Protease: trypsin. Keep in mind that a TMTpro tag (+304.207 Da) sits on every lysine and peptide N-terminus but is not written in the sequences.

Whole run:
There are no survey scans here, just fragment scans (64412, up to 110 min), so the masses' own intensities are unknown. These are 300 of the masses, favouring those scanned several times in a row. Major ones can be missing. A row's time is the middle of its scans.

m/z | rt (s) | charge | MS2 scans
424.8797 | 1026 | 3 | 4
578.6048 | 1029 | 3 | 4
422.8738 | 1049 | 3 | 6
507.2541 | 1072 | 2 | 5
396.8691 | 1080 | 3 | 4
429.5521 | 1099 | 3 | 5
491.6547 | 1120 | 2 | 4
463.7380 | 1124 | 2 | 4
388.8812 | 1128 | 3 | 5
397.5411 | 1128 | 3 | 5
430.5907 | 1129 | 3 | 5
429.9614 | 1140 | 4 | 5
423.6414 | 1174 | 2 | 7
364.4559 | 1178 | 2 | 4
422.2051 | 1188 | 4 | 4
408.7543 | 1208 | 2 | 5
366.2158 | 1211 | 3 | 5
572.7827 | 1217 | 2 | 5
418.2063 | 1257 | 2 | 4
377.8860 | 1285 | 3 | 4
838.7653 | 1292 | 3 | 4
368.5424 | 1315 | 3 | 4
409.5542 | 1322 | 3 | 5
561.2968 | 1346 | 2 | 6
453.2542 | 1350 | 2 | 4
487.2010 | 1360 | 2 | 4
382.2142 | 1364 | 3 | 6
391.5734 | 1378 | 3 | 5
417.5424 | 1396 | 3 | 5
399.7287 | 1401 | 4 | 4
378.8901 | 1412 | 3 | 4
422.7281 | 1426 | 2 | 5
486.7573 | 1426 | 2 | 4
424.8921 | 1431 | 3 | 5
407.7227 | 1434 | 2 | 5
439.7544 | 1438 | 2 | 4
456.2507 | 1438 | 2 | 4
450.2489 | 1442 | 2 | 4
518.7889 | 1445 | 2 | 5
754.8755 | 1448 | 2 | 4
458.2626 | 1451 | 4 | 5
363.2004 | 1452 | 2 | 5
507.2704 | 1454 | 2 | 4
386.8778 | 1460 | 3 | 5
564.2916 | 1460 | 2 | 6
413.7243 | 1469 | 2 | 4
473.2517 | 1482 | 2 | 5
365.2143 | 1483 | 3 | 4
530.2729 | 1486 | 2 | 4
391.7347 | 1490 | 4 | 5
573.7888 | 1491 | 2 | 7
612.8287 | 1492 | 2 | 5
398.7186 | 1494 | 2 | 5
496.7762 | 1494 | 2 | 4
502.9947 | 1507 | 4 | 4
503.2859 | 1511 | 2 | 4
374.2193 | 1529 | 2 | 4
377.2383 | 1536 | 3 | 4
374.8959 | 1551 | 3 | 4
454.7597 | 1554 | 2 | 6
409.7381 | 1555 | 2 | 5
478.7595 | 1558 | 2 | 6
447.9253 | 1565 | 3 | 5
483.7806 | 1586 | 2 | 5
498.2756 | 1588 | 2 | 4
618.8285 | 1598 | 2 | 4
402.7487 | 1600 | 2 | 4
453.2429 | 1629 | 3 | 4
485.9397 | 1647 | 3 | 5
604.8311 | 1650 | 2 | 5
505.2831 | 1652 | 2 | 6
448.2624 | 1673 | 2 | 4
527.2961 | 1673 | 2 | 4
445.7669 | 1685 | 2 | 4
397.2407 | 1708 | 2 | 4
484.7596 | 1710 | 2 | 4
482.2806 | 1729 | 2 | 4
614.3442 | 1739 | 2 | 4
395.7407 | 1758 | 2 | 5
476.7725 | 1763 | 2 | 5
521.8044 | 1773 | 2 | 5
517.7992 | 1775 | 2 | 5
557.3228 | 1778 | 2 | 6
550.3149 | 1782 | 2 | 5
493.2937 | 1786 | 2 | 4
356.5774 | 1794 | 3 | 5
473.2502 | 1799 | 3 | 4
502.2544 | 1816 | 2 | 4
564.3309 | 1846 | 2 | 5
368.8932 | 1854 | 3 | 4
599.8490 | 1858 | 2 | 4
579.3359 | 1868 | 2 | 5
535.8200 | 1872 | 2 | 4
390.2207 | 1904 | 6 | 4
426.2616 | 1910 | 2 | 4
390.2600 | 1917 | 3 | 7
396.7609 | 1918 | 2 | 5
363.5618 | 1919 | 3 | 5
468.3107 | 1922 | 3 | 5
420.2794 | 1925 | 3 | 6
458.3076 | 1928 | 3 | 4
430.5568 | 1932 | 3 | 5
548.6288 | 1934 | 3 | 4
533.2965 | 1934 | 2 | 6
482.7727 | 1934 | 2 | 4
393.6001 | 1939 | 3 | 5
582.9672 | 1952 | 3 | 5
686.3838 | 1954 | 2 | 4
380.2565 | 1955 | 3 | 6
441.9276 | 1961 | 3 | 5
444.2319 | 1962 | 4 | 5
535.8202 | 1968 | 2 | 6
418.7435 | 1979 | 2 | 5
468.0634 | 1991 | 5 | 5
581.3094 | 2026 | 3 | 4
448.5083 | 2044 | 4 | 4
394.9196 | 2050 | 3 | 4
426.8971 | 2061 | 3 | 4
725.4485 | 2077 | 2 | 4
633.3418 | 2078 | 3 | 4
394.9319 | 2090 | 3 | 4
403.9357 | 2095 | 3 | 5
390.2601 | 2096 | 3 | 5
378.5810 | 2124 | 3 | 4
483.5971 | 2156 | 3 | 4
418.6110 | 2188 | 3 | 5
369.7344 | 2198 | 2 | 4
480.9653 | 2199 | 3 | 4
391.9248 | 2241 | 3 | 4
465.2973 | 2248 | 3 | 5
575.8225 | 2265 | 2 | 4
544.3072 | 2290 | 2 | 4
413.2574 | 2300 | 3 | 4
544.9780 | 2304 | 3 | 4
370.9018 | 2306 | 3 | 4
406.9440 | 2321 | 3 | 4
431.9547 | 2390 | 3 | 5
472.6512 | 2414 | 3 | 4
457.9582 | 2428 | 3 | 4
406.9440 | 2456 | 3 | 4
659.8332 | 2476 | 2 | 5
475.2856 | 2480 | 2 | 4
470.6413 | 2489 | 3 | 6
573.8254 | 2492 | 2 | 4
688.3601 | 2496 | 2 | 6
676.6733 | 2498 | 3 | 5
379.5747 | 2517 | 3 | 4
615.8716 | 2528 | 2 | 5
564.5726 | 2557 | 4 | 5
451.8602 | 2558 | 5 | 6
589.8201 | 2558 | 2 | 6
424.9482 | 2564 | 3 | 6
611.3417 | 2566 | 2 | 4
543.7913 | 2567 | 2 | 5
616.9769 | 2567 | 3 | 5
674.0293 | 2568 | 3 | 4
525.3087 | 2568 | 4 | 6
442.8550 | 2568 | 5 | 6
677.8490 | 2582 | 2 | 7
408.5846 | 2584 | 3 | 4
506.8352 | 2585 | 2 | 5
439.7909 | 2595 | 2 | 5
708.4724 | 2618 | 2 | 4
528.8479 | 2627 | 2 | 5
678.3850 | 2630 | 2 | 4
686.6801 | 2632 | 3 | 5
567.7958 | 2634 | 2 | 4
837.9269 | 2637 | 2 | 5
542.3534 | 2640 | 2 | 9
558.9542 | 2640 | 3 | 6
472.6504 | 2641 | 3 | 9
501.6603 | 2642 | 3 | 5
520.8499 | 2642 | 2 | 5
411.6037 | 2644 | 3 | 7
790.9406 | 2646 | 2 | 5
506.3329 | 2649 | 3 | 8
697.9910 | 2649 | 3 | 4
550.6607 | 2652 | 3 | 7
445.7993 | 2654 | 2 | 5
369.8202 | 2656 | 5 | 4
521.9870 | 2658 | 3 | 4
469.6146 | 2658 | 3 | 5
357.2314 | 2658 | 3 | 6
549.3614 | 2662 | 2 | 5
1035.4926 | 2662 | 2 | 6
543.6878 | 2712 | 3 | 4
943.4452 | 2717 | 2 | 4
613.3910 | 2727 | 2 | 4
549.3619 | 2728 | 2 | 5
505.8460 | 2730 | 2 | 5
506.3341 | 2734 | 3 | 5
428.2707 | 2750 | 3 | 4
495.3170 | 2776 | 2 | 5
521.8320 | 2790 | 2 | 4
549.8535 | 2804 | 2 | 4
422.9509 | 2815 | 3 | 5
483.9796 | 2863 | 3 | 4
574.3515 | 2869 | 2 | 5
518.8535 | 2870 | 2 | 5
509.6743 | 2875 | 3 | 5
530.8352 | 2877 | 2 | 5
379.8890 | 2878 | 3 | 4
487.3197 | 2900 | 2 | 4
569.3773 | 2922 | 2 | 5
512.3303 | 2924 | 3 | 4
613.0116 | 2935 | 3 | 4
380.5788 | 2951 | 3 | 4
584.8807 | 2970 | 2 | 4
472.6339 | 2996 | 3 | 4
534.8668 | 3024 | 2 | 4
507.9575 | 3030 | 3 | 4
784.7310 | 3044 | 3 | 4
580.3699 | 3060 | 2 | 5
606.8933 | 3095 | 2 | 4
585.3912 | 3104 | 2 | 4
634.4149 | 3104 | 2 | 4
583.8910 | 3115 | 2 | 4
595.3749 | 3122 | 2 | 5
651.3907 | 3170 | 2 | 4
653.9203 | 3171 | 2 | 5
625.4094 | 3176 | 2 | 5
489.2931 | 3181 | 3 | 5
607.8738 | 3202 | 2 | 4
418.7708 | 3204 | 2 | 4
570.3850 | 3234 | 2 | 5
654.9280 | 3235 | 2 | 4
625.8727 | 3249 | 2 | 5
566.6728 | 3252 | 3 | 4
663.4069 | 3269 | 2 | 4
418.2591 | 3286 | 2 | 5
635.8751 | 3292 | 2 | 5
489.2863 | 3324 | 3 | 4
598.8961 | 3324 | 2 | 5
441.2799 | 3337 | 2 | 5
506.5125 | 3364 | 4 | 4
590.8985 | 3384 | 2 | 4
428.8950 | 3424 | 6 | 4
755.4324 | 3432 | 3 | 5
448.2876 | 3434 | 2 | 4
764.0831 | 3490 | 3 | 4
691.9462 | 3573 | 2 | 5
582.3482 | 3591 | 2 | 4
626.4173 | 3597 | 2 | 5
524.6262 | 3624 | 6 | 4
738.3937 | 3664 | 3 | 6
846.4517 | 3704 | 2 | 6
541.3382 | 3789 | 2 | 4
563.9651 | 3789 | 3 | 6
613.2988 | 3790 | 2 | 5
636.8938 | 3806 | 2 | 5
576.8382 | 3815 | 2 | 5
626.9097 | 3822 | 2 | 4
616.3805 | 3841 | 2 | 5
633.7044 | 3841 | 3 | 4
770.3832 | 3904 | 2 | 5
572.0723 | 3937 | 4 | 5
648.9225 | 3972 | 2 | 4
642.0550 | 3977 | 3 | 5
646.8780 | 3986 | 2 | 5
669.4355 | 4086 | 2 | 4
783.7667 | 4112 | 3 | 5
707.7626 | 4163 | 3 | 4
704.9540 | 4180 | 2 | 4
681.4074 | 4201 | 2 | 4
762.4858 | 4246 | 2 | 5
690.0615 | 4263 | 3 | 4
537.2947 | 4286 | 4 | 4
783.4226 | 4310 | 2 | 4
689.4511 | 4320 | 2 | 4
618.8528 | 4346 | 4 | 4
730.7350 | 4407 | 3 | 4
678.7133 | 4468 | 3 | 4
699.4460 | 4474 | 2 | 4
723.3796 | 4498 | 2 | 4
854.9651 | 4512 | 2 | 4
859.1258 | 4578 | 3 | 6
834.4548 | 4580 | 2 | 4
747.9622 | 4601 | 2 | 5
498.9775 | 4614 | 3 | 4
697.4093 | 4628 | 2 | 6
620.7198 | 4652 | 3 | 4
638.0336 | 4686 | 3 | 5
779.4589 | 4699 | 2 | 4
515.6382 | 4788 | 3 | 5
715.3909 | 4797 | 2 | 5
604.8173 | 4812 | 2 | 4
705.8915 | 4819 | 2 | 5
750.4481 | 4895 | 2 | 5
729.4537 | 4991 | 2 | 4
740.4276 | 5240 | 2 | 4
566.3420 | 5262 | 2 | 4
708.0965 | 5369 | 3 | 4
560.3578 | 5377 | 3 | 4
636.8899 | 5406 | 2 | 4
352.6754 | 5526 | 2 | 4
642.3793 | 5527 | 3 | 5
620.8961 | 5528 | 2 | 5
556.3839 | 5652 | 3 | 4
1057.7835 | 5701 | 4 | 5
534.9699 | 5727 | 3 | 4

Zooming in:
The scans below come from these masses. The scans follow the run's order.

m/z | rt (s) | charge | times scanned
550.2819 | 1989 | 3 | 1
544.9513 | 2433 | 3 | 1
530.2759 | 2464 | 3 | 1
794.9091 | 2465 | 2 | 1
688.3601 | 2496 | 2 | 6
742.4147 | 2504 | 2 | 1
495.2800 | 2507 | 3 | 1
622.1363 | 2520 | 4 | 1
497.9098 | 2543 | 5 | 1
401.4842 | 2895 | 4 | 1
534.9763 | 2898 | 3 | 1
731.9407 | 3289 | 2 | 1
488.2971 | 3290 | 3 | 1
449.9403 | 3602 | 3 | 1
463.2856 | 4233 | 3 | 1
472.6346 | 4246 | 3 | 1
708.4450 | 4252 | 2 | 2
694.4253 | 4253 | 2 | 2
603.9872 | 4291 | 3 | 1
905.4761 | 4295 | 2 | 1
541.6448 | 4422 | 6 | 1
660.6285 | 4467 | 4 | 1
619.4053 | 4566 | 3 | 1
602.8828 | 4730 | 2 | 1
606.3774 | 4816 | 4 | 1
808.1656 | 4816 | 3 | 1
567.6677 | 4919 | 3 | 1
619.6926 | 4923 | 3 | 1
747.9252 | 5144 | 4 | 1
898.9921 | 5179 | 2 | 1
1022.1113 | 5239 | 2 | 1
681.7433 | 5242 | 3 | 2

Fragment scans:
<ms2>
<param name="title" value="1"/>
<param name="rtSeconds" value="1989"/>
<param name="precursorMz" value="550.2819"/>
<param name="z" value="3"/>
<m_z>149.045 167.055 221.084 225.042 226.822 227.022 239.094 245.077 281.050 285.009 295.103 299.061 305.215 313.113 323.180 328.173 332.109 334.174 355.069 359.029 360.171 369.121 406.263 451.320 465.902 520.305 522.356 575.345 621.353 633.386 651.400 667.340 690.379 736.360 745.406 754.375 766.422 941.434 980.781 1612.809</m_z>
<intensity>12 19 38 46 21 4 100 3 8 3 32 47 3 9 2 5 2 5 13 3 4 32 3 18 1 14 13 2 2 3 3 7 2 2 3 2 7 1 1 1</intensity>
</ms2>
Assigned peaks: 451.320 (y1 +K), 522.356 (y2 +A), 651.400 (y3 +E), 766.422 (y4 +D), 328.173 (y6^3+ +SE), 406.263 (b1 +T), 520.305 (b2 +N), 667.340 (b3 +M[Oxidation]), 754.375 (b4 +S), 633.386 (y3-H2O), 690.379 (b4-CH4SO), 736.360 (b4-H2O), 305.215 (whole tag)
Peptide matches:
#1 TNM[Oxidation]SEDEAK [90%]

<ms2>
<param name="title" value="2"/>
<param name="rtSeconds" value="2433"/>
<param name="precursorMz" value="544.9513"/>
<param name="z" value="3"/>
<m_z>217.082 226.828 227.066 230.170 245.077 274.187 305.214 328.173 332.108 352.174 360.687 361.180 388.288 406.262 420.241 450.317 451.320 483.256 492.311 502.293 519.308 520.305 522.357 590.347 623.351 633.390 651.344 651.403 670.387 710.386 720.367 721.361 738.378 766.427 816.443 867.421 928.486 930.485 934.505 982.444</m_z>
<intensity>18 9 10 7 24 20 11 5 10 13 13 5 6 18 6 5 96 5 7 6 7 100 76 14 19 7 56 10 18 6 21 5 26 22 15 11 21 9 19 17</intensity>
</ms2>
Compared with scan 1, this peptide measures about 15.99 Da lighter. Recurring here: that scan's b1, b2, y1, y2, y3, y4 and y6^3+. Moved by the same mass: scan 1's b3 to 651.344, b4 to 738.378.
Assigned peaks: 451.320 (y1 +K), 522.357 (y2 +A), 651.403 (y3 +E), 766.427 (y4 +D), 328.173 (y6^3+ +SE), 406.262 (b1 +T), 520.305 (b2 +N), 651.344 (b3 +M), 738.378 (b4 +S), 867.421 (b5 +E), 982.444 (b6 +D), 633.390 (y3-H2O), 502.293 (b2-H2O), 720.367 (b4-H2O), 492.311 (a2), 623.351 (a3), 710.386 (a4), 217.082 (internal-SE), 227.066 (internal-ED-H2O), 245.077 (internal-ED), 332.108 (internal-SED), 305.214 (whole tag)
Peptide matches:
#1 TNMSEDEAK [99%]

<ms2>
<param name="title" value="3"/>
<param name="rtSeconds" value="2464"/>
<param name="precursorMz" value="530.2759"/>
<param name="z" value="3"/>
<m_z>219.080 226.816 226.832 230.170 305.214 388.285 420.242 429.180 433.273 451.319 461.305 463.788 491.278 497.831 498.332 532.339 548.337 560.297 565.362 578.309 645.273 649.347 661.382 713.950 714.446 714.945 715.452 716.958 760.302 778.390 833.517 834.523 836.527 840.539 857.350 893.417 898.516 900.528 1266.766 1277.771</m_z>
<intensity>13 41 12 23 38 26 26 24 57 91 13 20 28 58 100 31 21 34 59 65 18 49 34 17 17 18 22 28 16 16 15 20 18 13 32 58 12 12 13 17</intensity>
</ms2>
Assigned peaks: 451.319 (y1 +K), 565.362 (y2 +N), 420.242 (b1 +D), 491.278 (b2 +A), 578.309 (b3 +S), 649.347 (b4 +A), 778.390 (b5 +E), 893.417 (b6 +D), 548.337 (y2-NH3), 560.297 (b3-H2O), 305.214 (whole tag)
Peptide matches:
#1 DASAEDMNK [99%]

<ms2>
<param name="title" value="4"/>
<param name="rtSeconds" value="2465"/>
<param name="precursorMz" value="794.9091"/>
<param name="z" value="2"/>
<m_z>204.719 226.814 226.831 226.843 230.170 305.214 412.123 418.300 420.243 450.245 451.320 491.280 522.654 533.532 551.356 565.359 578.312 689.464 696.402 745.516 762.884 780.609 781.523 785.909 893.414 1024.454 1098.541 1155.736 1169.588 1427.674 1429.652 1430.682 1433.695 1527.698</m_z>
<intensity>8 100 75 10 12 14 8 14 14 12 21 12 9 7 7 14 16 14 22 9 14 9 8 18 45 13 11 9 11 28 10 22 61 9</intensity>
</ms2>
The same neutral mass as scan 3, in a different charge state and at about the same time. Recurring here: scan 3's b1, b2, b3, b6, y1 and y2.
Assigned peaks: 451.320 (y1 +K), 565.359 (y2 +N), 696.402 (y3 +M), 1098.541 (y7), 1169.588 (y8 +A), 420.243 (b1 +D), 491.280 (b2 +A), 578.312 (b3 +S), 893.414 (b6 +AED), 1024.454 (b7 +M), 785.909 (parent-H2O^2+), 305.214 (whole tag)
Peptide matches:
#1 DASAEDMNK [99%]

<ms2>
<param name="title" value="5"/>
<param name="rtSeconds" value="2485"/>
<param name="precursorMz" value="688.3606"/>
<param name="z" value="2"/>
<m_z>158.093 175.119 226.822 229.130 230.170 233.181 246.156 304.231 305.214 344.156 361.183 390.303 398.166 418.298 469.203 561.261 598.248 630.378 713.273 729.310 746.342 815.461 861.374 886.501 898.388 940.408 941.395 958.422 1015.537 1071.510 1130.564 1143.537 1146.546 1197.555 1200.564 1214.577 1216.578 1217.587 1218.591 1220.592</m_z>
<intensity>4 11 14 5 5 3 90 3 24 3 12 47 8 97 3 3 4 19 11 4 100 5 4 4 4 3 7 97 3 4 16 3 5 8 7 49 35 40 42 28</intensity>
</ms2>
Assigned peaks: 175.119 (y1 +R), 246.156 (y2 +A), 361.183 (y3 +D), 561.261 (y5 +AE), 746.342 (y7 +GQ), 861.374 (y8 +D), 958.422 (y9 +P), 418.298 (b1 +I), 630.378 (b3 +PD), 815.461 (b5 +GQ), 886.501 (b6 +A), 1015.537 (b7 +E), 1130.564 (b8 +D), 158.093 (y1-NH3), 229.130 (y2-NH3), 344.156 (y3-NH3), 729.310 (y7-NH3), 940.408 (y9-H2O), 941.395 (y9-NH3), 390.303 (a1), 398.166 (internal-PDGQ), 469.203 (internal-PDGQA), 598.248 (internal-PDGQAE), 305.214 (whole tag)
Peptide matches:
#1 IPDGQAEDAR [99%]

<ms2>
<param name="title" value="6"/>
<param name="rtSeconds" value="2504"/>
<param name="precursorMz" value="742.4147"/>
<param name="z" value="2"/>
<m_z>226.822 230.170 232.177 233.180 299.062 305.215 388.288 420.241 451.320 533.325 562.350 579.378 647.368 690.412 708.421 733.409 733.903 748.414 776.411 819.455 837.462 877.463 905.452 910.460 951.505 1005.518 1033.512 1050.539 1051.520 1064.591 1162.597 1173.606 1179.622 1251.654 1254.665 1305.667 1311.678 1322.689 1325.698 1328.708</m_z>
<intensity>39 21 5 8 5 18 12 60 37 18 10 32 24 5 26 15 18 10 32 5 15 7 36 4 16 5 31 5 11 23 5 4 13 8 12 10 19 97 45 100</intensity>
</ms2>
Assigned peaks: 451.320 (y1 +K), 579.378 (y2 +Q), 708.421 (y3 +E), 837.462 (y4 +E), 951.505 (y5 +N), 1064.591 (y6 +L), 420.241 (b1 +D), 533.325 (b2 +L), 647.368 (b3 +N), 776.411 (b4 +E), 905.452 (b5 +E), 1033.512 (b6 +Q), 562.350 (y2-NH3), 690.412 (y3-H2O), 819.455 (y4-H2O), 748.414 (a4), 877.463 (a5), 1005.518 (a6), 733.409 (parent-H2O^2+), 733.903 (parent-NH3^2+), 305.215 (whole tag)
Peptide matches:
#1 DLNEEQK [99%]

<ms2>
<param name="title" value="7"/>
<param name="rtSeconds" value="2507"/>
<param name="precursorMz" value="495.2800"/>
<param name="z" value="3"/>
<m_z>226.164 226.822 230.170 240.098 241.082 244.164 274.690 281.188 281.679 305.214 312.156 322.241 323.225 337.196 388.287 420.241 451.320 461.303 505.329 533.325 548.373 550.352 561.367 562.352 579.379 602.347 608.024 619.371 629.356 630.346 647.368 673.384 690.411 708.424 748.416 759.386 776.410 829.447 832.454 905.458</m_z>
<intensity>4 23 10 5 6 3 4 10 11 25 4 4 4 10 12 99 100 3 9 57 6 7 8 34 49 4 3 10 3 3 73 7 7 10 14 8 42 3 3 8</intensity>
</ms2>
The same neutral mass as scan 6, at another charge and at about the same time. The peaks in common include scan 6's b1, b2, b3, b4, b5, y1, y2 and y3.
Assigned peaks: 451.320 (y1 +K), 226.164 (y1^2+), 579.379 (y2 +Q), 708.424 (y3 +E), 420.241 (b1 +D), 533.325 (b2 +L), 647.368 (b3 +N), 776.410 (b4 +E), 905.458 (b5 +E), 561.367 (y2-H2O), 562.352 (y2-NH3), 281.679 (y2-NH3^2+), 690.411 (y3-H2O), 629.356 (b3-H2O), 630.346 (b3-NH3), 759.386 (b4-NH3), 505.329 (a2), 619.371 (a3), 748.416 (a4), 305.214 (whole tag)
Peptide matches:
#1 DLNEEQK [99%]

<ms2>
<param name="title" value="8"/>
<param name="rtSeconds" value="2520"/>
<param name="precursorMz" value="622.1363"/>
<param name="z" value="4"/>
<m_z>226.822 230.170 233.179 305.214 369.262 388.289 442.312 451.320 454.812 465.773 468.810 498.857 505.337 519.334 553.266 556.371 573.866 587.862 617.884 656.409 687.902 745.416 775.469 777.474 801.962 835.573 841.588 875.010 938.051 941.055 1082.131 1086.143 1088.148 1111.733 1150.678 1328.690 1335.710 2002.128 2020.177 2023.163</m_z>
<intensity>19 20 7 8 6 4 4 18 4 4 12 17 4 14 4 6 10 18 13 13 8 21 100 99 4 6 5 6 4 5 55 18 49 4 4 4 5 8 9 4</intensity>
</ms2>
Assigned peaks: 451.320 (y1 +K), 442.312 (y2^2+ +K), 498.857 (y3^2+ +L), 1111.733 (y4 +D), 556.371 (y4^2+), 656.409 (y6^2+ +AE), 775.469 (y8^2+ +TH), 875.010 (y10^2+ +AQ), 369.262 (b1^2+ +K), 468.810 (b3^2+ +AQ), 519.334 (b4^2+ +T), 587.862 (b5^2+ +H), 687.902 (b7^2+ +AE), 745.416 (b8^2+ +D), 801.962 (b9^2+ +L), 617.884 (parent-NH3^4+), 305.214 (whole tag)
Peptide matches:
#1 KAQTHAEDLKK [99%]

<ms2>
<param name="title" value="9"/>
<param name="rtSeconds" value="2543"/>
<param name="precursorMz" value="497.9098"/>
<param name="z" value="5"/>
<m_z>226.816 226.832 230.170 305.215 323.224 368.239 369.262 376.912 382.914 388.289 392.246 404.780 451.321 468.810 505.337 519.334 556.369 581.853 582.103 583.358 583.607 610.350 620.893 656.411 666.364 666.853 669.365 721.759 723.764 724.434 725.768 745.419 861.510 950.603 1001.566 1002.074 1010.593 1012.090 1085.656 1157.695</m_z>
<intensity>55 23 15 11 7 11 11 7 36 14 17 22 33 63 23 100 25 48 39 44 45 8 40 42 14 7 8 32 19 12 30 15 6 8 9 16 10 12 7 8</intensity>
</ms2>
Same neutral mass as scan 8, at another charge and at about the same time. The peaks in common include scan 8's b1^2+, b3^2+, b4^2+, b8^2+, y1, y4^2+ and y6^2+.
Assigned peaks: 451.321 (y1 +K), 556.369 (y4^2+ +DLK), 620.893 (y5^2+ +E), 656.411 (y6^2+ +A), 369.262 (b1^2+ +K), 404.780 (b2^2+ +A), 468.810 (b3^2+ +Q), 519.334 (b4^2+ +T), 392.246 (b5^3+ +H), 745.419 (b8^2+ +AED), 1157.695 (b5-NH3), 305.215 (whole tag)
Peptide matches:
#1 KAQTHAEDLKK [99%]

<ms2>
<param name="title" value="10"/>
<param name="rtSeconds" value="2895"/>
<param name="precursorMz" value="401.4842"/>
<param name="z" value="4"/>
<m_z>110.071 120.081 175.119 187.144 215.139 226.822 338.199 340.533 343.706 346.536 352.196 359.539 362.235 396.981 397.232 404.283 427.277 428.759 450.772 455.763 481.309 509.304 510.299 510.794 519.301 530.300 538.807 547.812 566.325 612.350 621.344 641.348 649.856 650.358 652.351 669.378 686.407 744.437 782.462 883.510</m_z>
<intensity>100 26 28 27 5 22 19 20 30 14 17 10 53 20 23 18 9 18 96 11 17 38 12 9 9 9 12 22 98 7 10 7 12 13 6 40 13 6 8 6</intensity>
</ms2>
Assigned peaks: 175.119 (y1 +R), 686.407 (y6), 343.706 (y6^2+), 450.772 (y8^2+ +TL), 519.301 (y9^2+ +H), 346.536 (y9^3+), 547.812 (y10^2+ +G), 621.344 (y11^2+ +F), 362.235 (b1 +G), 509.304 (b2 +F), 566.325 (b3 +G), 352.196 (b4^2+ +H), 427.277 (y3-NH3), 669.378 (y6-NH3), 782.462 (y7-NH3), 883.510 (y8-NH3), 510.299 (y9-H2O^2+), 538.807 (y10-H2O^2+), 481.309 (a2), 396.981 (parent-H2O^4+), 187.144 (internal-TL-CO), 215.139 (internal-TL), 110.071 (H immonium), 120.081 (F immonium), 397.232 (parent-H2O^4+ 13C)
Peptide matches:
#1 GFGHTLGNALRR [99%]

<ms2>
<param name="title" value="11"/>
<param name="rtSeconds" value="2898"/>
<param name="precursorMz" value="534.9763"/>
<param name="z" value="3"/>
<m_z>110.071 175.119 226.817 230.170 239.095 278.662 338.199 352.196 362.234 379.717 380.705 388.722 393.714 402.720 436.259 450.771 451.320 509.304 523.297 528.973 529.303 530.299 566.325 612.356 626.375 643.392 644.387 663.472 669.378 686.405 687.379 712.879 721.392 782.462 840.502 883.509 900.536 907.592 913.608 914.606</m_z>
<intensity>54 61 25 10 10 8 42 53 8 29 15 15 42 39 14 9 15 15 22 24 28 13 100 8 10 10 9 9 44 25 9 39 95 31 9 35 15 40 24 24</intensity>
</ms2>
The same neutral mass as scan 10, in a different charge state and at about the same time. Shared peaks include that scan's b1, b2, b3, b4^2+, y1, y6 and y8^2+.
Assigned peaks: 175.119 (y1 +R), 686.405 (y6), 900.536 (y8 +TL), 450.771 (y8^2+), 362.234 (b1 +G), 509.304 (b2 +F), 566.325 (b3 +G), 352.196 (b4^2+ +H), 402.720 (b5^2+ +T), 612.356 (y5-NH3), 669.378 (y6-NH3), 782.462 (y7-NH3), 883.509 (y8-NH3), 393.714 (b5-H2O^2+), 528.973 (parent-H2O^3+), 529.303 (parent-NH3^3+), 110.071 (H immonium)
Peptide matches:
#1 GFGHTLGNALRR [99%]

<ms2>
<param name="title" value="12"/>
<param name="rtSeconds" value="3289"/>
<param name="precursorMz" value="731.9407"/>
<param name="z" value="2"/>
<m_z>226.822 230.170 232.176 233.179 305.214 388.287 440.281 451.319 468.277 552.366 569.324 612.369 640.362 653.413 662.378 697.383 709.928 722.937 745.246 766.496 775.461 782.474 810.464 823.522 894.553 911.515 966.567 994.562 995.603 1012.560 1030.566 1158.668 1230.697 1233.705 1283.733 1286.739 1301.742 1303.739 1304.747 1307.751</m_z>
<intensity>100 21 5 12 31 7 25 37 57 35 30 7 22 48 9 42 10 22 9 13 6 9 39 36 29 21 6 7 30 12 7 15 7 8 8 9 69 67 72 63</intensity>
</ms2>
Assigned peaks: 451.319 (y1 +K), 552.366 (y2 +T), 653.413 (y3 +T), 766.496 (y4 +L), 823.522 (y5 +G), 894.553 (y6 +A), 995.603 (y7 +T), 468.277 (b1 +Y), 569.324 (b2 +T), 640.362 (b3 +A), 697.383 (b4 +G), 810.464 (b5 +L), 911.515 (b6 +T), 1012.560 (b7 +T), 440.281 (a1), 612.369 (a3), 782.474 (a5), 722.937 (parent-H2O^2+), 305.214 (whole tag)
Peptide matches:
#1 YTAGLTTK [99%]

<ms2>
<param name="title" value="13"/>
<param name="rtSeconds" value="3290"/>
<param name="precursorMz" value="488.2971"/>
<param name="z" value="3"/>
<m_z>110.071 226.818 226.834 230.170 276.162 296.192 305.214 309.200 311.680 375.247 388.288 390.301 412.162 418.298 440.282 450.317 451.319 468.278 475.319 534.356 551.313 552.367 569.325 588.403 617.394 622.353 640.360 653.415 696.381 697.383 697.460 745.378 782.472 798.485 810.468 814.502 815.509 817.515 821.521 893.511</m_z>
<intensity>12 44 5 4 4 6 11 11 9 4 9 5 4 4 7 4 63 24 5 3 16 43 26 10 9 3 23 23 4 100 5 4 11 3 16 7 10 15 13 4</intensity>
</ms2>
The same neutral mass as scan 12, in a different charge state and at about the same time. The peaks in common include that scan's b1, b2, b3, b4, b5, y1, y2 and y3.
Assigned peaks: 451.319 (y1 +K), 552.367 (y2 +T), 653.415 (y3 +T), 468.278 (b1 +Y), 569.325 (b2 +T), 640.360 (b3 +A), 697.383 (b4 +G), 810.468 (b5 +L), 534.356 (y2-H2O), 551.313 (b2-H2O), 622.353 (b3-H2O), 893.511 (b6-H2O), 440.282 (a1), 782.472 (a5), 305.214 (whole tag)
Peptide matches:
#1 YTAGLTTK [99%]

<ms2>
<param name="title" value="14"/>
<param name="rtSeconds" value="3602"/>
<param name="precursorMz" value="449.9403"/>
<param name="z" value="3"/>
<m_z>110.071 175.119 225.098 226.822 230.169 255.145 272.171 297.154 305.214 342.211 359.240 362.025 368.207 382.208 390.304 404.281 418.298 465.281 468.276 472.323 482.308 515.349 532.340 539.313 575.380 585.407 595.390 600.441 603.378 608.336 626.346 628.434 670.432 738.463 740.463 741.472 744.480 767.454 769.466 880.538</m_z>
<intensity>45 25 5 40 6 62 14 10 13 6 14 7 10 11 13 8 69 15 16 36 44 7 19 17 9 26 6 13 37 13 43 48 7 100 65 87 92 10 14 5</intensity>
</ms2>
Assigned peaks: 175.119 (y1 +R), 359.240 (y3 +AL), 472.323 (y4 +I), 585.407 (y5 +L), 880.538 (y8 +ASH), 468.276 (b1 +Y), 539.313 (b2 +A), 626.346 (b3 +S), 382.208 (b4^2+ +H), 342.211 (y3-NH3), 608.336 (b3-H2O), 110.071 (H immonium), 305.214 (whole tag)
Peptide matches:
#1 YASHLIALR [99%]

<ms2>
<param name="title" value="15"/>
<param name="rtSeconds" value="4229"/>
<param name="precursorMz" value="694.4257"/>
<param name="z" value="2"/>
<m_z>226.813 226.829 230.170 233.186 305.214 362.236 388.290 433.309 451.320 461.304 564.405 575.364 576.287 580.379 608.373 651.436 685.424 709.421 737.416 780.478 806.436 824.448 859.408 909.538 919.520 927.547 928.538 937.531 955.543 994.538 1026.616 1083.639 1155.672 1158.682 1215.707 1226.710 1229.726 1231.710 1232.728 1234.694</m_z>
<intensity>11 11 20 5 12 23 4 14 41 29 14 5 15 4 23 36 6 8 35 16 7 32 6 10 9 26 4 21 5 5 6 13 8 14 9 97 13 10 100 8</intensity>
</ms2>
Assigned peaks: 451.320 (y1 +K), 564.405 (y2 +L), 651.436 (y3 +S), 780.478 (y4 +E), 927.547 (y5 +F), 1026.616 (y6 +V), 362.236 (b1 +G), 461.304 (b2 +V), 608.373 (b3 +F), 737.416 (b4 +E), 824.448 (b5 +S), 937.531 (b6 +L), 909.538 (y5-H2O), 806.436 (b5-H2O), 919.520 (b6-H2O), 433.309 (a2), 580.379 (a3), 709.421 (a4), 685.424 (parent-H2O^2+), 305.214 (whole tag)
Peptide matches:
#1 GVFESLK [99%]

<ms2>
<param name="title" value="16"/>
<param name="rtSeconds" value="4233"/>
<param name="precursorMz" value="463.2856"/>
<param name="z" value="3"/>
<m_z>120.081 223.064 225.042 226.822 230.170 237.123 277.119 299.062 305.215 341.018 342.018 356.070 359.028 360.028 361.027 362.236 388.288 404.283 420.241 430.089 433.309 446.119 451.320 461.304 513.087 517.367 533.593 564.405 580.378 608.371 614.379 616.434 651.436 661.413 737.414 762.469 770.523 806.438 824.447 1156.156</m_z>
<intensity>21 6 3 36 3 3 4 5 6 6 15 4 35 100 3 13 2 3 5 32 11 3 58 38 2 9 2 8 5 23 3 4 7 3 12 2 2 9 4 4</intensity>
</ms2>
Same neutral mass as scan 15, at another charge and at about the same time. Recurring here: scan 15's b1, b2, b3, b4, b5, y1, y2 and y3.
Assigned peaks: 451.320 (y1 +K), 564.405 (y2 +L), 651.436 (y3 +S), 362.236 (b1 +G), 461.304 (b2 +V), 608.371 (b3 +F), 737.414 (b4 +E), 824.447 (b5 +S), 762.469 (y4-H2O), 806.438 (b5-H2O), 433.309 (a2), 580.378 (a3), 277.119 (internal-FE), 120.081 (F immonium), 305.215 (whole tag)
Peptide matches:
#1 GVFESLK [99%]

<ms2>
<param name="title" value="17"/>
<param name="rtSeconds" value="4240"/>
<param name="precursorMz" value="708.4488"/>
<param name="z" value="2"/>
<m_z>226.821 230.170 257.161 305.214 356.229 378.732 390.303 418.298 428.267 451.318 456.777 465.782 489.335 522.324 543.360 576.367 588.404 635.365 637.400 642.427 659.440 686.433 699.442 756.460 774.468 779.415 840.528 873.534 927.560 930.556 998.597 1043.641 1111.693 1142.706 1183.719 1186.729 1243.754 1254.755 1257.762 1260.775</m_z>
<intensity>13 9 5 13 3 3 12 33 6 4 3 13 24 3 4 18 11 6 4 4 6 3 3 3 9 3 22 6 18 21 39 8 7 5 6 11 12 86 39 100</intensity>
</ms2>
Assigned peaks: 543.360 (y5), 642.427 (y6 +V), 840.528 (y8 +PT), 927.560 (y9 +S), 998.597 (y10 +A), 418.298 (b1 +L), 489.335 (b2 +A), 576.367 (b3 +S), 774.468 (b5 +PT), 873.534 (b6 +V), 930.556 (b7 +G), 1043.641 (b8 +L), 1142.706 (b9 +V), 257.161 (y2-NH3), 356.229 (y3-NH3), 756.460 (b5-H2O), 390.303 (a1), 699.442 (parent-H2O^2+), 305.214 (whole tag)
Peptide matches:
#1 LASPTVGLVVR [99%]

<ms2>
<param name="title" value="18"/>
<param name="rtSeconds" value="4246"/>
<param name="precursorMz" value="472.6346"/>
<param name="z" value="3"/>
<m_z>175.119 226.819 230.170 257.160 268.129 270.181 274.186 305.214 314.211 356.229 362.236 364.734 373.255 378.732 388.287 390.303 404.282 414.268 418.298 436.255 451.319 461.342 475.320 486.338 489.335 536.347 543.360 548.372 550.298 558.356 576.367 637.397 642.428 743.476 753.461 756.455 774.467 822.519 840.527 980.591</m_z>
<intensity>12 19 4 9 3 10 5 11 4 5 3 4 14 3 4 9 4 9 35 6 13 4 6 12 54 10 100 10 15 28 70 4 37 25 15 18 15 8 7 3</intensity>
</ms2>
The same neutral mass as scan 17, in a different charge state and at about the same time. Shared peaks include that scan's b1, b2, b3, b5, y5, y6 and y8.
Assigned peaks: 175.119 (y1 +R), 274.186 (y2 +V), 373.255 (y3 +V), 486.338 (y4 +L), 543.360 (y5 +G), 642.428 (y6 +V), 743.476 (y7 +T), 840.527 (y8 +P), 418.298 (b1 +L), 489.335 (b2 +A), 576.367 (b3 +S), 774.467 (b5 +PT), 257.160 (y2-NH3), 356.229 (y3-NH3), 822.519 (y8-H2O), 980.591 (y10-H2O), 558.356 (b3-H2O), 756.455 (b5-H2O), 390.303 (a1), 461.342 (a2), 548.372 (a3), 270.181 (internal-VGL), 305.214 (whole tag)
Peptide matches:
#1 LASPTVGLVVR [99%]

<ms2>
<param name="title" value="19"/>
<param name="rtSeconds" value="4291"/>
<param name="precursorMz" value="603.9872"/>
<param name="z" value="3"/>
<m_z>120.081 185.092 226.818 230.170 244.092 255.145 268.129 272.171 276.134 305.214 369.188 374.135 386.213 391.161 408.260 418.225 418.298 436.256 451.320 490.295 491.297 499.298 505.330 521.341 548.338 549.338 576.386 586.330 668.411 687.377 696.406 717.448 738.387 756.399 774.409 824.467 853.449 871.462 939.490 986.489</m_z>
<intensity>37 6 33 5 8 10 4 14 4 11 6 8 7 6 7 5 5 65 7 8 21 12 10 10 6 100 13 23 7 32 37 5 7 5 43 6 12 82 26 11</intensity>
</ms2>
Assigned peaks: 272.171 (y2 +PR), 386.213 (y3 +N), 499.298 (y4 +L), 586.330 (y5 +S), 687.377 (y6 +T), 774.409 (y7 +S), 871.462 (y8 +P), 986.489 (y9 +D), 436.256 (b1 +M), 549.338 (b2 +I), 696.406 (b3 +F), 824.467 (b4 +Q), 939.490 (b5 +D), 255.145 (y2-NH3), 369.188 (y3-NH3), 756.399 (y7-H2O), 853.449 (y8-H2O), 408.260 (a1), 521.341 (a2), 668.411 (a3), 185.092 (internal-PS), 244.092 (internal-QD), 276.134 (internal-FQ), 391.161 (internal-FQD), 120.081 (F immonium), 305.214 (whole tag)
Peptide matches:
#1 MIFQDPSTSLNPR [99%]

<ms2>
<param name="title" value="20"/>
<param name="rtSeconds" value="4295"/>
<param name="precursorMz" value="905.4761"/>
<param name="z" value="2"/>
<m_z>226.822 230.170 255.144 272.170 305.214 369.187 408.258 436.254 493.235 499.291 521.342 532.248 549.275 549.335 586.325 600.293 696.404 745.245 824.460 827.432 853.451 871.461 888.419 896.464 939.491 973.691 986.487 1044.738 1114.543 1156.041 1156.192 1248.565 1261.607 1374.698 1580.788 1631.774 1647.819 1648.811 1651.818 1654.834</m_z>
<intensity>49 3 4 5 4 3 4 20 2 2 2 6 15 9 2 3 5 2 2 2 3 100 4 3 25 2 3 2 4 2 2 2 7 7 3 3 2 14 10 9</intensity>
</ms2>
Same neutral mass as scan 19, at another charge and at about the same time. The peaks in common include scan 19's b3, b4, b5, y2, y4, y5, y8 and y9.
Assigned peaks: 272.170 (y2 +PR), 499.291 (y4 +LN), 586.325 (y5 +S), 871.461 (y8 +PST), 986.487 (y9 +D), 1114.543 (y10 +Q), 1261.607 (y11 +F), 1374.698 (y12 +I), 436.254 (b1 +M), 549.335 (b2 +I), 696.404 (b3 +F), 824.460 (b4 +Q), 939.491 (b5 +D), 255.144 (y2-NH3), 369.187 (y3-NH3), 853.451 (y8-H2O), 408.258 (a1), 521.342 (a2), 896.464 (parent-H2O^2+), 600.293 (internal-PSTSLN), 305.214 (whole tag)
Peptide matches:
#1 MIFQDPSTSLNPR [99%]

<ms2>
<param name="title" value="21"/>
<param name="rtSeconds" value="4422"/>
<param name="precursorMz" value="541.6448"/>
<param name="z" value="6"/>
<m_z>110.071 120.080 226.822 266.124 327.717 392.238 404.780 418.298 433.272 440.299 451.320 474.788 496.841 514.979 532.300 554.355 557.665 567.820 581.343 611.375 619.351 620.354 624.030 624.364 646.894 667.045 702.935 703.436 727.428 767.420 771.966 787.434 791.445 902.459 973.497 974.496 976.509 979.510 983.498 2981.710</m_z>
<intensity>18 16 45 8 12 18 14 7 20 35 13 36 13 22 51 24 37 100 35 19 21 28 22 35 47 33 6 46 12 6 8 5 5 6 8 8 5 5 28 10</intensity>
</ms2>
Assigned peaks: 451.320 (y1 +K), 474.788 (y5^2+), 404.780 (b2^2+ +KA), 440.299 (b3^2+ +A), 496.841 (b4^2+ +I), 554.355 (b5^2+ +D), 611.375 (b6^2+ +N), 646.894 (b7^2+ +A), 703.436 (b8^2+ +I), 771.966 (b9^2+ +H), 514.979 (b9^3+), 557.665 (b10^3+ +Q), 581.343 (b11^3+ +A), 624.030 (b12^3+ +Q), 667.045 (b13^3+ +E), 266.124 (internal-HQ), 110.071 (H immonium), 120.080 (F immonium), 624.364 (b12^3+ 13C)
Peptide matches:
#1 KAAIDNAIHQAQELANGFHRK [99%]

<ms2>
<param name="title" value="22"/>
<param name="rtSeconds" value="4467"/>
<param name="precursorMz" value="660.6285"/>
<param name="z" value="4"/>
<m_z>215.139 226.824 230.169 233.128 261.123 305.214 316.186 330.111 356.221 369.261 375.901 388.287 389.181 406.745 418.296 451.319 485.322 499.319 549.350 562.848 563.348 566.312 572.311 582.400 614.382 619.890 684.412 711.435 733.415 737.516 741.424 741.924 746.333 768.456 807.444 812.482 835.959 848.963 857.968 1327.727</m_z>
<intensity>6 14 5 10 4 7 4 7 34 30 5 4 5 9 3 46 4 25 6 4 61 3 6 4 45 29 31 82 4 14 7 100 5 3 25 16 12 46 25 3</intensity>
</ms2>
Assigned peaks: 451.319 (y1 +K), 614.382 (y2 +Y), 711.435 (y3 +P), 356.221 (y3^2+), 812.482 (y4 +T), 406.745 (y4^2+), 737.516 (b1 +K), 369.261 (b1^2+), 499.319 (b3^2+ +PY), 563.348 (b4^2+ +Q), 619.890 (b5^2+ +L), 684.412 (b6^2+ +E), 741.924 (b7^2+ +D), 807.444 (b8^2+ +M), 857.968 (b9^2+ +T), 733.415 (b7-NH3^2+), 848.963 (b9-H2O^2+), 215.139 (internal-TI), 233.128 (internal-PY-CO), 261.123 (internal-PY), 316.186 (internal-TIT), 389.181 (internal-PYQ), 746.333 (internal-PYQLED), 305.214 (whole tag)
Peptide matches:
#1 KPYQLEDMTITPYK [99%]

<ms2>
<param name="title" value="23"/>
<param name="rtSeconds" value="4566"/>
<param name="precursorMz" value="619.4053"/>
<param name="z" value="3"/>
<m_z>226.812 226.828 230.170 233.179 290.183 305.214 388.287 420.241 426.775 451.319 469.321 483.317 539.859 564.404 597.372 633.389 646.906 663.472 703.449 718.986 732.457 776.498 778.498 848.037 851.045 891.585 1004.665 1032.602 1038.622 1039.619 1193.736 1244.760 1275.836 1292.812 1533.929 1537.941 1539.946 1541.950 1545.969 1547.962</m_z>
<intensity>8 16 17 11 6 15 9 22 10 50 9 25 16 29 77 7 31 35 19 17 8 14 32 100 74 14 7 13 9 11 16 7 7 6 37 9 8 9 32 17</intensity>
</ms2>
Assigned peaks: 451.319 (y1 +K), 564.404 (y2 +L), 663.472 (y3 +V), 778.498 (y4 +D), 891.585 (y5 +I), 1004.665 (y6 +L), 718.986 (y7^2+ +K), 420.241 (b1 +D), 426.775 (b2^2+ +K), 483.317 (b3^2+ +L), 539.859 (b4^2+ +I), 1193.736 (b5 +D), 597.372 (b5^2+), 1292.812 (b6 +V), 646.906 (b6^2+), 703.449 (b7^2+ +L), 305.214 (whole tag)
Peptide matches:
#1 DKLIDVLK [99%]

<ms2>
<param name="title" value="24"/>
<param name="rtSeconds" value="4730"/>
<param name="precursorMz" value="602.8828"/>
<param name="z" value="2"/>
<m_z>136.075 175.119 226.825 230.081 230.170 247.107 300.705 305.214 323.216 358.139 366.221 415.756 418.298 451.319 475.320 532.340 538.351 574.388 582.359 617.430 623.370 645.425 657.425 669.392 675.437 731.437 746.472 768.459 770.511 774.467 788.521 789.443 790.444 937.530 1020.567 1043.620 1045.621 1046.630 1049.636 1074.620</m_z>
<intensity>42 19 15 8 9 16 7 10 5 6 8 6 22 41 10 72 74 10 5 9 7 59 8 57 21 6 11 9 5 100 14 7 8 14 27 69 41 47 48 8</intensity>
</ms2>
Assigned peaks: 175.119 (y1 +R), 475.320 (b2 +GI), 574.388 (b3 +V), 675.437 (b4 +T), 788.521 (b5 +L), 657.425 (b4-H2O), 770.511 (b5-H2O), 305.214 (whole tag)
Peptide matches:
#1 GIVTLLER [90%]

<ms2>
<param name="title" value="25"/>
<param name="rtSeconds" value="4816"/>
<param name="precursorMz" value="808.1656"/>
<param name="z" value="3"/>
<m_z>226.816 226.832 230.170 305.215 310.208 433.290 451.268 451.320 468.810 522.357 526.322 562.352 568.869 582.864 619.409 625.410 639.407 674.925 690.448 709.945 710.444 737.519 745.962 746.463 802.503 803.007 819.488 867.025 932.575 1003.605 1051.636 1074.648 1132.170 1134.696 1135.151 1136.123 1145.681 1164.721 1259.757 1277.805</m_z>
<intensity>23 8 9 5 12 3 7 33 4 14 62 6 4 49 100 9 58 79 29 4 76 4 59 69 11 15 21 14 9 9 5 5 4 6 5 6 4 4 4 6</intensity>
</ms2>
Assigned peaks: 451.320 (y1 +K), 522.357 (y2 +A), 619.409 (y3 +P), 310.208 (y3^2+), 690.448 (y4 +A), 819.488 (y5 +E), 932.575 (y6 +L), 1003.605 (y7 +A), 1074.648 (y8 +A), 1145.681 (y9 +A), 737.519 (b1 +K), 433.290 (b2^2+ +Q), 468.810 (b3^2+ +A), 1051.636 (b4 +D), 526.322 (b4^2+), 1164.721 (b5 +L), 582.864 (b5^2+), 1277.805 (b6 +L), 639.407 (b6^2+), 674.925 (b7^2+ +A), 710.444 (b8^2+ +A), 745.962 (b9^2+ +A), 802.503 (b10^2+ +L), 867.025 (b11^2+ +E), 305.215 (whole tag), 746.463 (b9^2+ 13C), 803.007 (b10^2+ 13C)
Peptide matches:
#1 KQADLLAAALEAPAK [99%]

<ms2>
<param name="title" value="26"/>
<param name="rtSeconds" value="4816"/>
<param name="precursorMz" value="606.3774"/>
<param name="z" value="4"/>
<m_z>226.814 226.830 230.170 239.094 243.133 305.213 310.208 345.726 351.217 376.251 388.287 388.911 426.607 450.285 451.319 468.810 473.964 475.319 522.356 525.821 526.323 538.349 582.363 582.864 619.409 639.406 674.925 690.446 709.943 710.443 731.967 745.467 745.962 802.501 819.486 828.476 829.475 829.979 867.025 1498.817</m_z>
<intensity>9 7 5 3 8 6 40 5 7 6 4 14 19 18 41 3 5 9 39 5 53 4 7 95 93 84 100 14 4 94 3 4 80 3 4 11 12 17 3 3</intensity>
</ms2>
The same neutral mass as scan 25, at another charge and at about the same time. Shared peaks include scan 25's b10^2+, b11^2+, y1, y2, y3, y3^2+, y4 and y5.
Assigned peaks: 451.319 (y1 +K), 522.356 (y2 +A), 619.409 (y3 +P), 310.208 (y3^2+), 690.446 (y4 +A), 345.726 (y4^2+), 819.486 (y5 +E), 468.810 (b3^2+ +KQA), 526.323 (b4^2+ +D), 582.864 (b5^2+ +L), 639.406 (b6^2+ +L), 674.925 (b7^2+ +A), 710.443 (b8^2+ +A), 745.962 (b9^2+ +A), 802.501 (b10^2+ +L), 867.025 (b11^2+ +E), 243.133 (internal-LE), 305.213 (whole tag)
Peptide matches:
#1 KQADLLAAALEAPAK [99%]

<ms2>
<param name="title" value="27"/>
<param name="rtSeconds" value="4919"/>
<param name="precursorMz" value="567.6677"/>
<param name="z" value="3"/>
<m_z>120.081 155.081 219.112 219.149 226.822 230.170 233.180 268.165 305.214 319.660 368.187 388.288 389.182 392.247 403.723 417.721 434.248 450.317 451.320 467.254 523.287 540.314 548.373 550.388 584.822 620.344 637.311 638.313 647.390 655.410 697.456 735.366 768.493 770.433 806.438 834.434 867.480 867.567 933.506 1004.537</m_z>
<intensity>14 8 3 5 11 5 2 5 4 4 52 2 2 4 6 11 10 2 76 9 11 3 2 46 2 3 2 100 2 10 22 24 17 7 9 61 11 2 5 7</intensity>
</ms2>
Assigned peaks: 451.320 (y1 +K), 550.388 (y2 +V), 697.456 (y3 +F), 768.493 (y4 +A), 867.567 (y5 +V), 392.247 (b1 +S), 523.287 (b2 +M), 638.313 (b3 +D), 735.366 (b4 +P), 834.434 (b5 +V), 933.506 (b6 +V), 1004.537 (b7 +A), 806.438 (a5), 219.112 (internal-AF), 120.081 (F immonium), 305.214 (whole tag)
Peptide matches:
#1 SMDPVVAFVK [99%]

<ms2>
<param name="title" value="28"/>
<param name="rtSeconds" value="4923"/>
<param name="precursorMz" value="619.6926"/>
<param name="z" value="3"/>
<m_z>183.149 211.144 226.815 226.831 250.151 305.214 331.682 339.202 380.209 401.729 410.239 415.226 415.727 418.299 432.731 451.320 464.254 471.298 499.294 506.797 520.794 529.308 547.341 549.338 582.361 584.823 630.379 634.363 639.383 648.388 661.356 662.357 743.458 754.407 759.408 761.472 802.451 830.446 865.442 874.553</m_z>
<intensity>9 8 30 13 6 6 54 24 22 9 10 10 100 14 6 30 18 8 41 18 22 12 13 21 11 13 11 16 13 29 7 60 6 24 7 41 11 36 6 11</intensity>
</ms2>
Assigned peaks: 451.320 (y1 +K), 582.361 (y2 +M), 639.383 (y3 +G), 754.407 (y4 +N[Deamidated]), 418.299 (b1 +L), 547.341 (b2 +E), 648.388 (b3 +T), 761.472 (b4 +L), 874.553 (b5 +L), 865.442 (y5-NH3), 630.379 (b3-H2O), 743.458 (b4-H2O), 305.214 (whole tag)
Peptide matches:
#1 LETLLTQN[Deamidated]GMK [99%]

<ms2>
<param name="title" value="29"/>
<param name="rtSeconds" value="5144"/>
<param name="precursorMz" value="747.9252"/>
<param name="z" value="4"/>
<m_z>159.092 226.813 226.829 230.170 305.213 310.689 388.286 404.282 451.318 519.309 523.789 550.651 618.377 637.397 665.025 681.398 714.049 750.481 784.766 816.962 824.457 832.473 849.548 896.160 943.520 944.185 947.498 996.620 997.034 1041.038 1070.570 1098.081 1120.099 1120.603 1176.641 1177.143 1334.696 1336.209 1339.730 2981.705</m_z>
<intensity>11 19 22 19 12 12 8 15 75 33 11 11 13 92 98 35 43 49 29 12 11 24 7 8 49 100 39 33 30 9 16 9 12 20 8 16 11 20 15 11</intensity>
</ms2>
Assigned peaks: 451.318 (y1 +K), 637.397 (y2 +W), 750.481 (y3 +L), 849.548 (y4 +V), 996.620 (y5 +F), 1339.730 (y8 +PMD), 681.398 (y11^3+ +KRN), 404.282 (b1 +V), 519.309 (b2 +D), 618.377 (b3 +V), 832.473 (b5 +VD), 947.498 (b6 +D), 550.651 (b9^3+ +KRN), 997.034 (b12^2+ +PMD), 665.025 (b12^3+), 1070.570 (b13^2+ +F), 714.049 (b13^3+), 1120.099 (b14^2+ +V), 1176.641 (b15^2+ +L), 784.766 (b15^3+), 310.689 (y2-NH3^2+), 1177.143 (y14-H2O^2+), 816.962 (b9-NH3^2+), 159.092 (W immonium), 305.213 (whole tag), 1120.603 (b14^2+ 13C)
Peptide matches:
#1 VDVVDDKRNPMDFVLWK [99%]

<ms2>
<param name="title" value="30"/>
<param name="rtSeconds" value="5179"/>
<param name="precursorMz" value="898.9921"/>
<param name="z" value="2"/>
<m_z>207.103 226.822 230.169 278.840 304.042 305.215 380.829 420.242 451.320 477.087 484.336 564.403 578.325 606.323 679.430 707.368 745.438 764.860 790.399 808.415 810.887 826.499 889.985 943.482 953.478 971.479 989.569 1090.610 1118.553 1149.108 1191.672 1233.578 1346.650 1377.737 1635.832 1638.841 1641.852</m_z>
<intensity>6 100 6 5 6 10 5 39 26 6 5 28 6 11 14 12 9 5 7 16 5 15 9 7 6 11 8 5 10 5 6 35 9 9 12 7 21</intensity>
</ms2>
Assigned peaks: 451.320 (y1 +K), 564.403 (y2 +I), 679.430 (y3 +D), 826.499 (y4 +F), 989.569 (y5 +Y), 1090.610 (y6 +T), 1377.737 (y8 +WT), 420.242 (b1 +D), 606.323 (b2 +W), 707.368 (b3 +T), 808.415 (b4 +T), 971.479 (b5 +Y), 1118.553 (b6 +F), 1233.578 (b7 +D), 1346.650 (b8 +I), 790.399 (b4-H2O), 953.478 (b5-H2O), 578.325 (a2), 943.482 (a5), 889.985 (parent-H2O^2+), 305.215 (whole tag)
Peptide matches:
#1 DWTTYFDIK [99%]

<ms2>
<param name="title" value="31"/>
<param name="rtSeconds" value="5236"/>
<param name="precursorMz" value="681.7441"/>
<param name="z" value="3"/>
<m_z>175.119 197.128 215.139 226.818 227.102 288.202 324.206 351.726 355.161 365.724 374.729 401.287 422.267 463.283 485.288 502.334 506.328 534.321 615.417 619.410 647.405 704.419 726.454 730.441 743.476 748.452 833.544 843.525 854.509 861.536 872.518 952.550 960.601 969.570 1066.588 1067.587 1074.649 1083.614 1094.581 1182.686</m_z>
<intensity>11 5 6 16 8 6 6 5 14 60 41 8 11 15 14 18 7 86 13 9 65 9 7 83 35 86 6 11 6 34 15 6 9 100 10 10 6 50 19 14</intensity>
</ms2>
Assigned peaks: 175.119 (y1 +R), 288.202 (y2 +L), 401.287 (y3 +L), 502.334 (y4 +T), 615.417 (y5 +L), 743.476 (y6 +Q), 872.518 (y7 +E), 969.570 (y8 +P), 485.288 (y8^2+), 1083.614 (y9 +N), 1182.686 (y10 +V), 463.283 (b2 +GT), 534.321 (b3 +A), 647.405 (b4 +I), 748.452 (b5 +T), 861.536 (b6 +L), 960.601 (b7 +V), 1074.649 (b8 +N), 726.454 (y6-NH3), 854.509 (y7-H2O), 952.550 (y8-NH3), 1066.588 (y9-NH3), 730.441 (b5-H2O), 843.525 (b6-H2O), 506.328 (a3), 619.410 (a4), 833.544 (a6), 197.128 (internal-IT-H2O), 215.139 (internal-IT), 227.102 (internal-PE), 355.161 (internal-PEQ), 1067.587 (y9-NH3 13C)
Peptide matches:
#1 GTAITLVNPEQLTLLR [99%]

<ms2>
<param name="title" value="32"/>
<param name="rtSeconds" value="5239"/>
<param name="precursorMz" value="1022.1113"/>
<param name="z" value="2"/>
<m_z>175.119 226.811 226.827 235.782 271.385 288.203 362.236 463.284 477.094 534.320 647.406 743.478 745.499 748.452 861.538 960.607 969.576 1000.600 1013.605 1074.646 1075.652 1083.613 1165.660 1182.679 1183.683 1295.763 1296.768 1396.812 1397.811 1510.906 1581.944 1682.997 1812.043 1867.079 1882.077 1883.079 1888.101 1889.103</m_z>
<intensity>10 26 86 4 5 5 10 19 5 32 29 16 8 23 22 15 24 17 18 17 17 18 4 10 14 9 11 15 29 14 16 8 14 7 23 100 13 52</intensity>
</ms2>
Same neutral mass as scan 31, in a different charge state and at about the same time. Recurring here: that scan's b7, b8, y1, y2, y6, y8, y9 and y10.
Assigned peaks: 175.119 (y1 +R), 288.203 (y2 +L), 743.478 (y6), 969.576 (y8 +PE), 1083.613 (y9 +N), 1182.679 (y10 +V), 1295.763 (y11 +L), 1396.812 (y12 +T), 362.236 (b1 +G), 463.284 (b2 +T), 534.320 (b3 +A), 647.406 (b4 +I), 748.452 (b5 +T), 861.538 (b6 +L), 960.607 (b7 +V), 1074.646 (b8 +N), 1165.660 (y10-NH3), 1013.605 (parent-NH3^2+), 1075.652 (b8 13C), 1183.683 (y10 13C), 1296.768 (y11 13C)
Peptide matches:
#1 GTAITLVNPEQLTLLR [99%]

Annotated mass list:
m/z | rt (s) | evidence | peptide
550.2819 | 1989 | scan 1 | TNM[Oxidation]SEDEAK
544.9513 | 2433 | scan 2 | TNMSEDEAK
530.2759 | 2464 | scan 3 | DASAEDMNK
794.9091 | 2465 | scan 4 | DASAEDMNK
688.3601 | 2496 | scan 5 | IPDGQAEDAR
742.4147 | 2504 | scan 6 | DLNEEQK
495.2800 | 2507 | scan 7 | DLNEEQK
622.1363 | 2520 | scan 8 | KAQTHAEDLKK
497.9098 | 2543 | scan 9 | KAQTHAEDLKK
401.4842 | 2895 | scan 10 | GFGHTLGNALRR
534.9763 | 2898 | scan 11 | GFGHTLGNALRR
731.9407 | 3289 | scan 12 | YTAGLTTK
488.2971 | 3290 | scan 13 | YTAGLTTK
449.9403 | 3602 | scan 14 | YASHLIALR
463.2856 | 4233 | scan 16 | GVFESLK
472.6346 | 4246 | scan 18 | LASPTVGLVVR
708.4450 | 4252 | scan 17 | LASPTVGLVVR
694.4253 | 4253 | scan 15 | GVFESLK
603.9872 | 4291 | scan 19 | MIFQDPSTSLNPR
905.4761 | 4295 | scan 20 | MIFQDPSTSLNPR
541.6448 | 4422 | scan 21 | KAAIDNAIHQAQELANGFHRK
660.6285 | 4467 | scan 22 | KPYQLEDMTITPYK
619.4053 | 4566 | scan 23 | DKLIDVLK
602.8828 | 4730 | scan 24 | GIVTLLER
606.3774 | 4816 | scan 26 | KQADLLAAALEAPAK
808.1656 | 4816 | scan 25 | KQADLLAAALEAPAK
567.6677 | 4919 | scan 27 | SMDPVVAFVK
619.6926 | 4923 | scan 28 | LETLLTQN[Deamidated]GMK
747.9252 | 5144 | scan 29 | VDVVDDKRNPMDFVLWK
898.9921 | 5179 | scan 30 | DWTTYFDIK
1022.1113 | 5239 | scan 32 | GTAITLVNPEQLTLLR
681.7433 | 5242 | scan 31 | GTAITLVNPEQLTLLR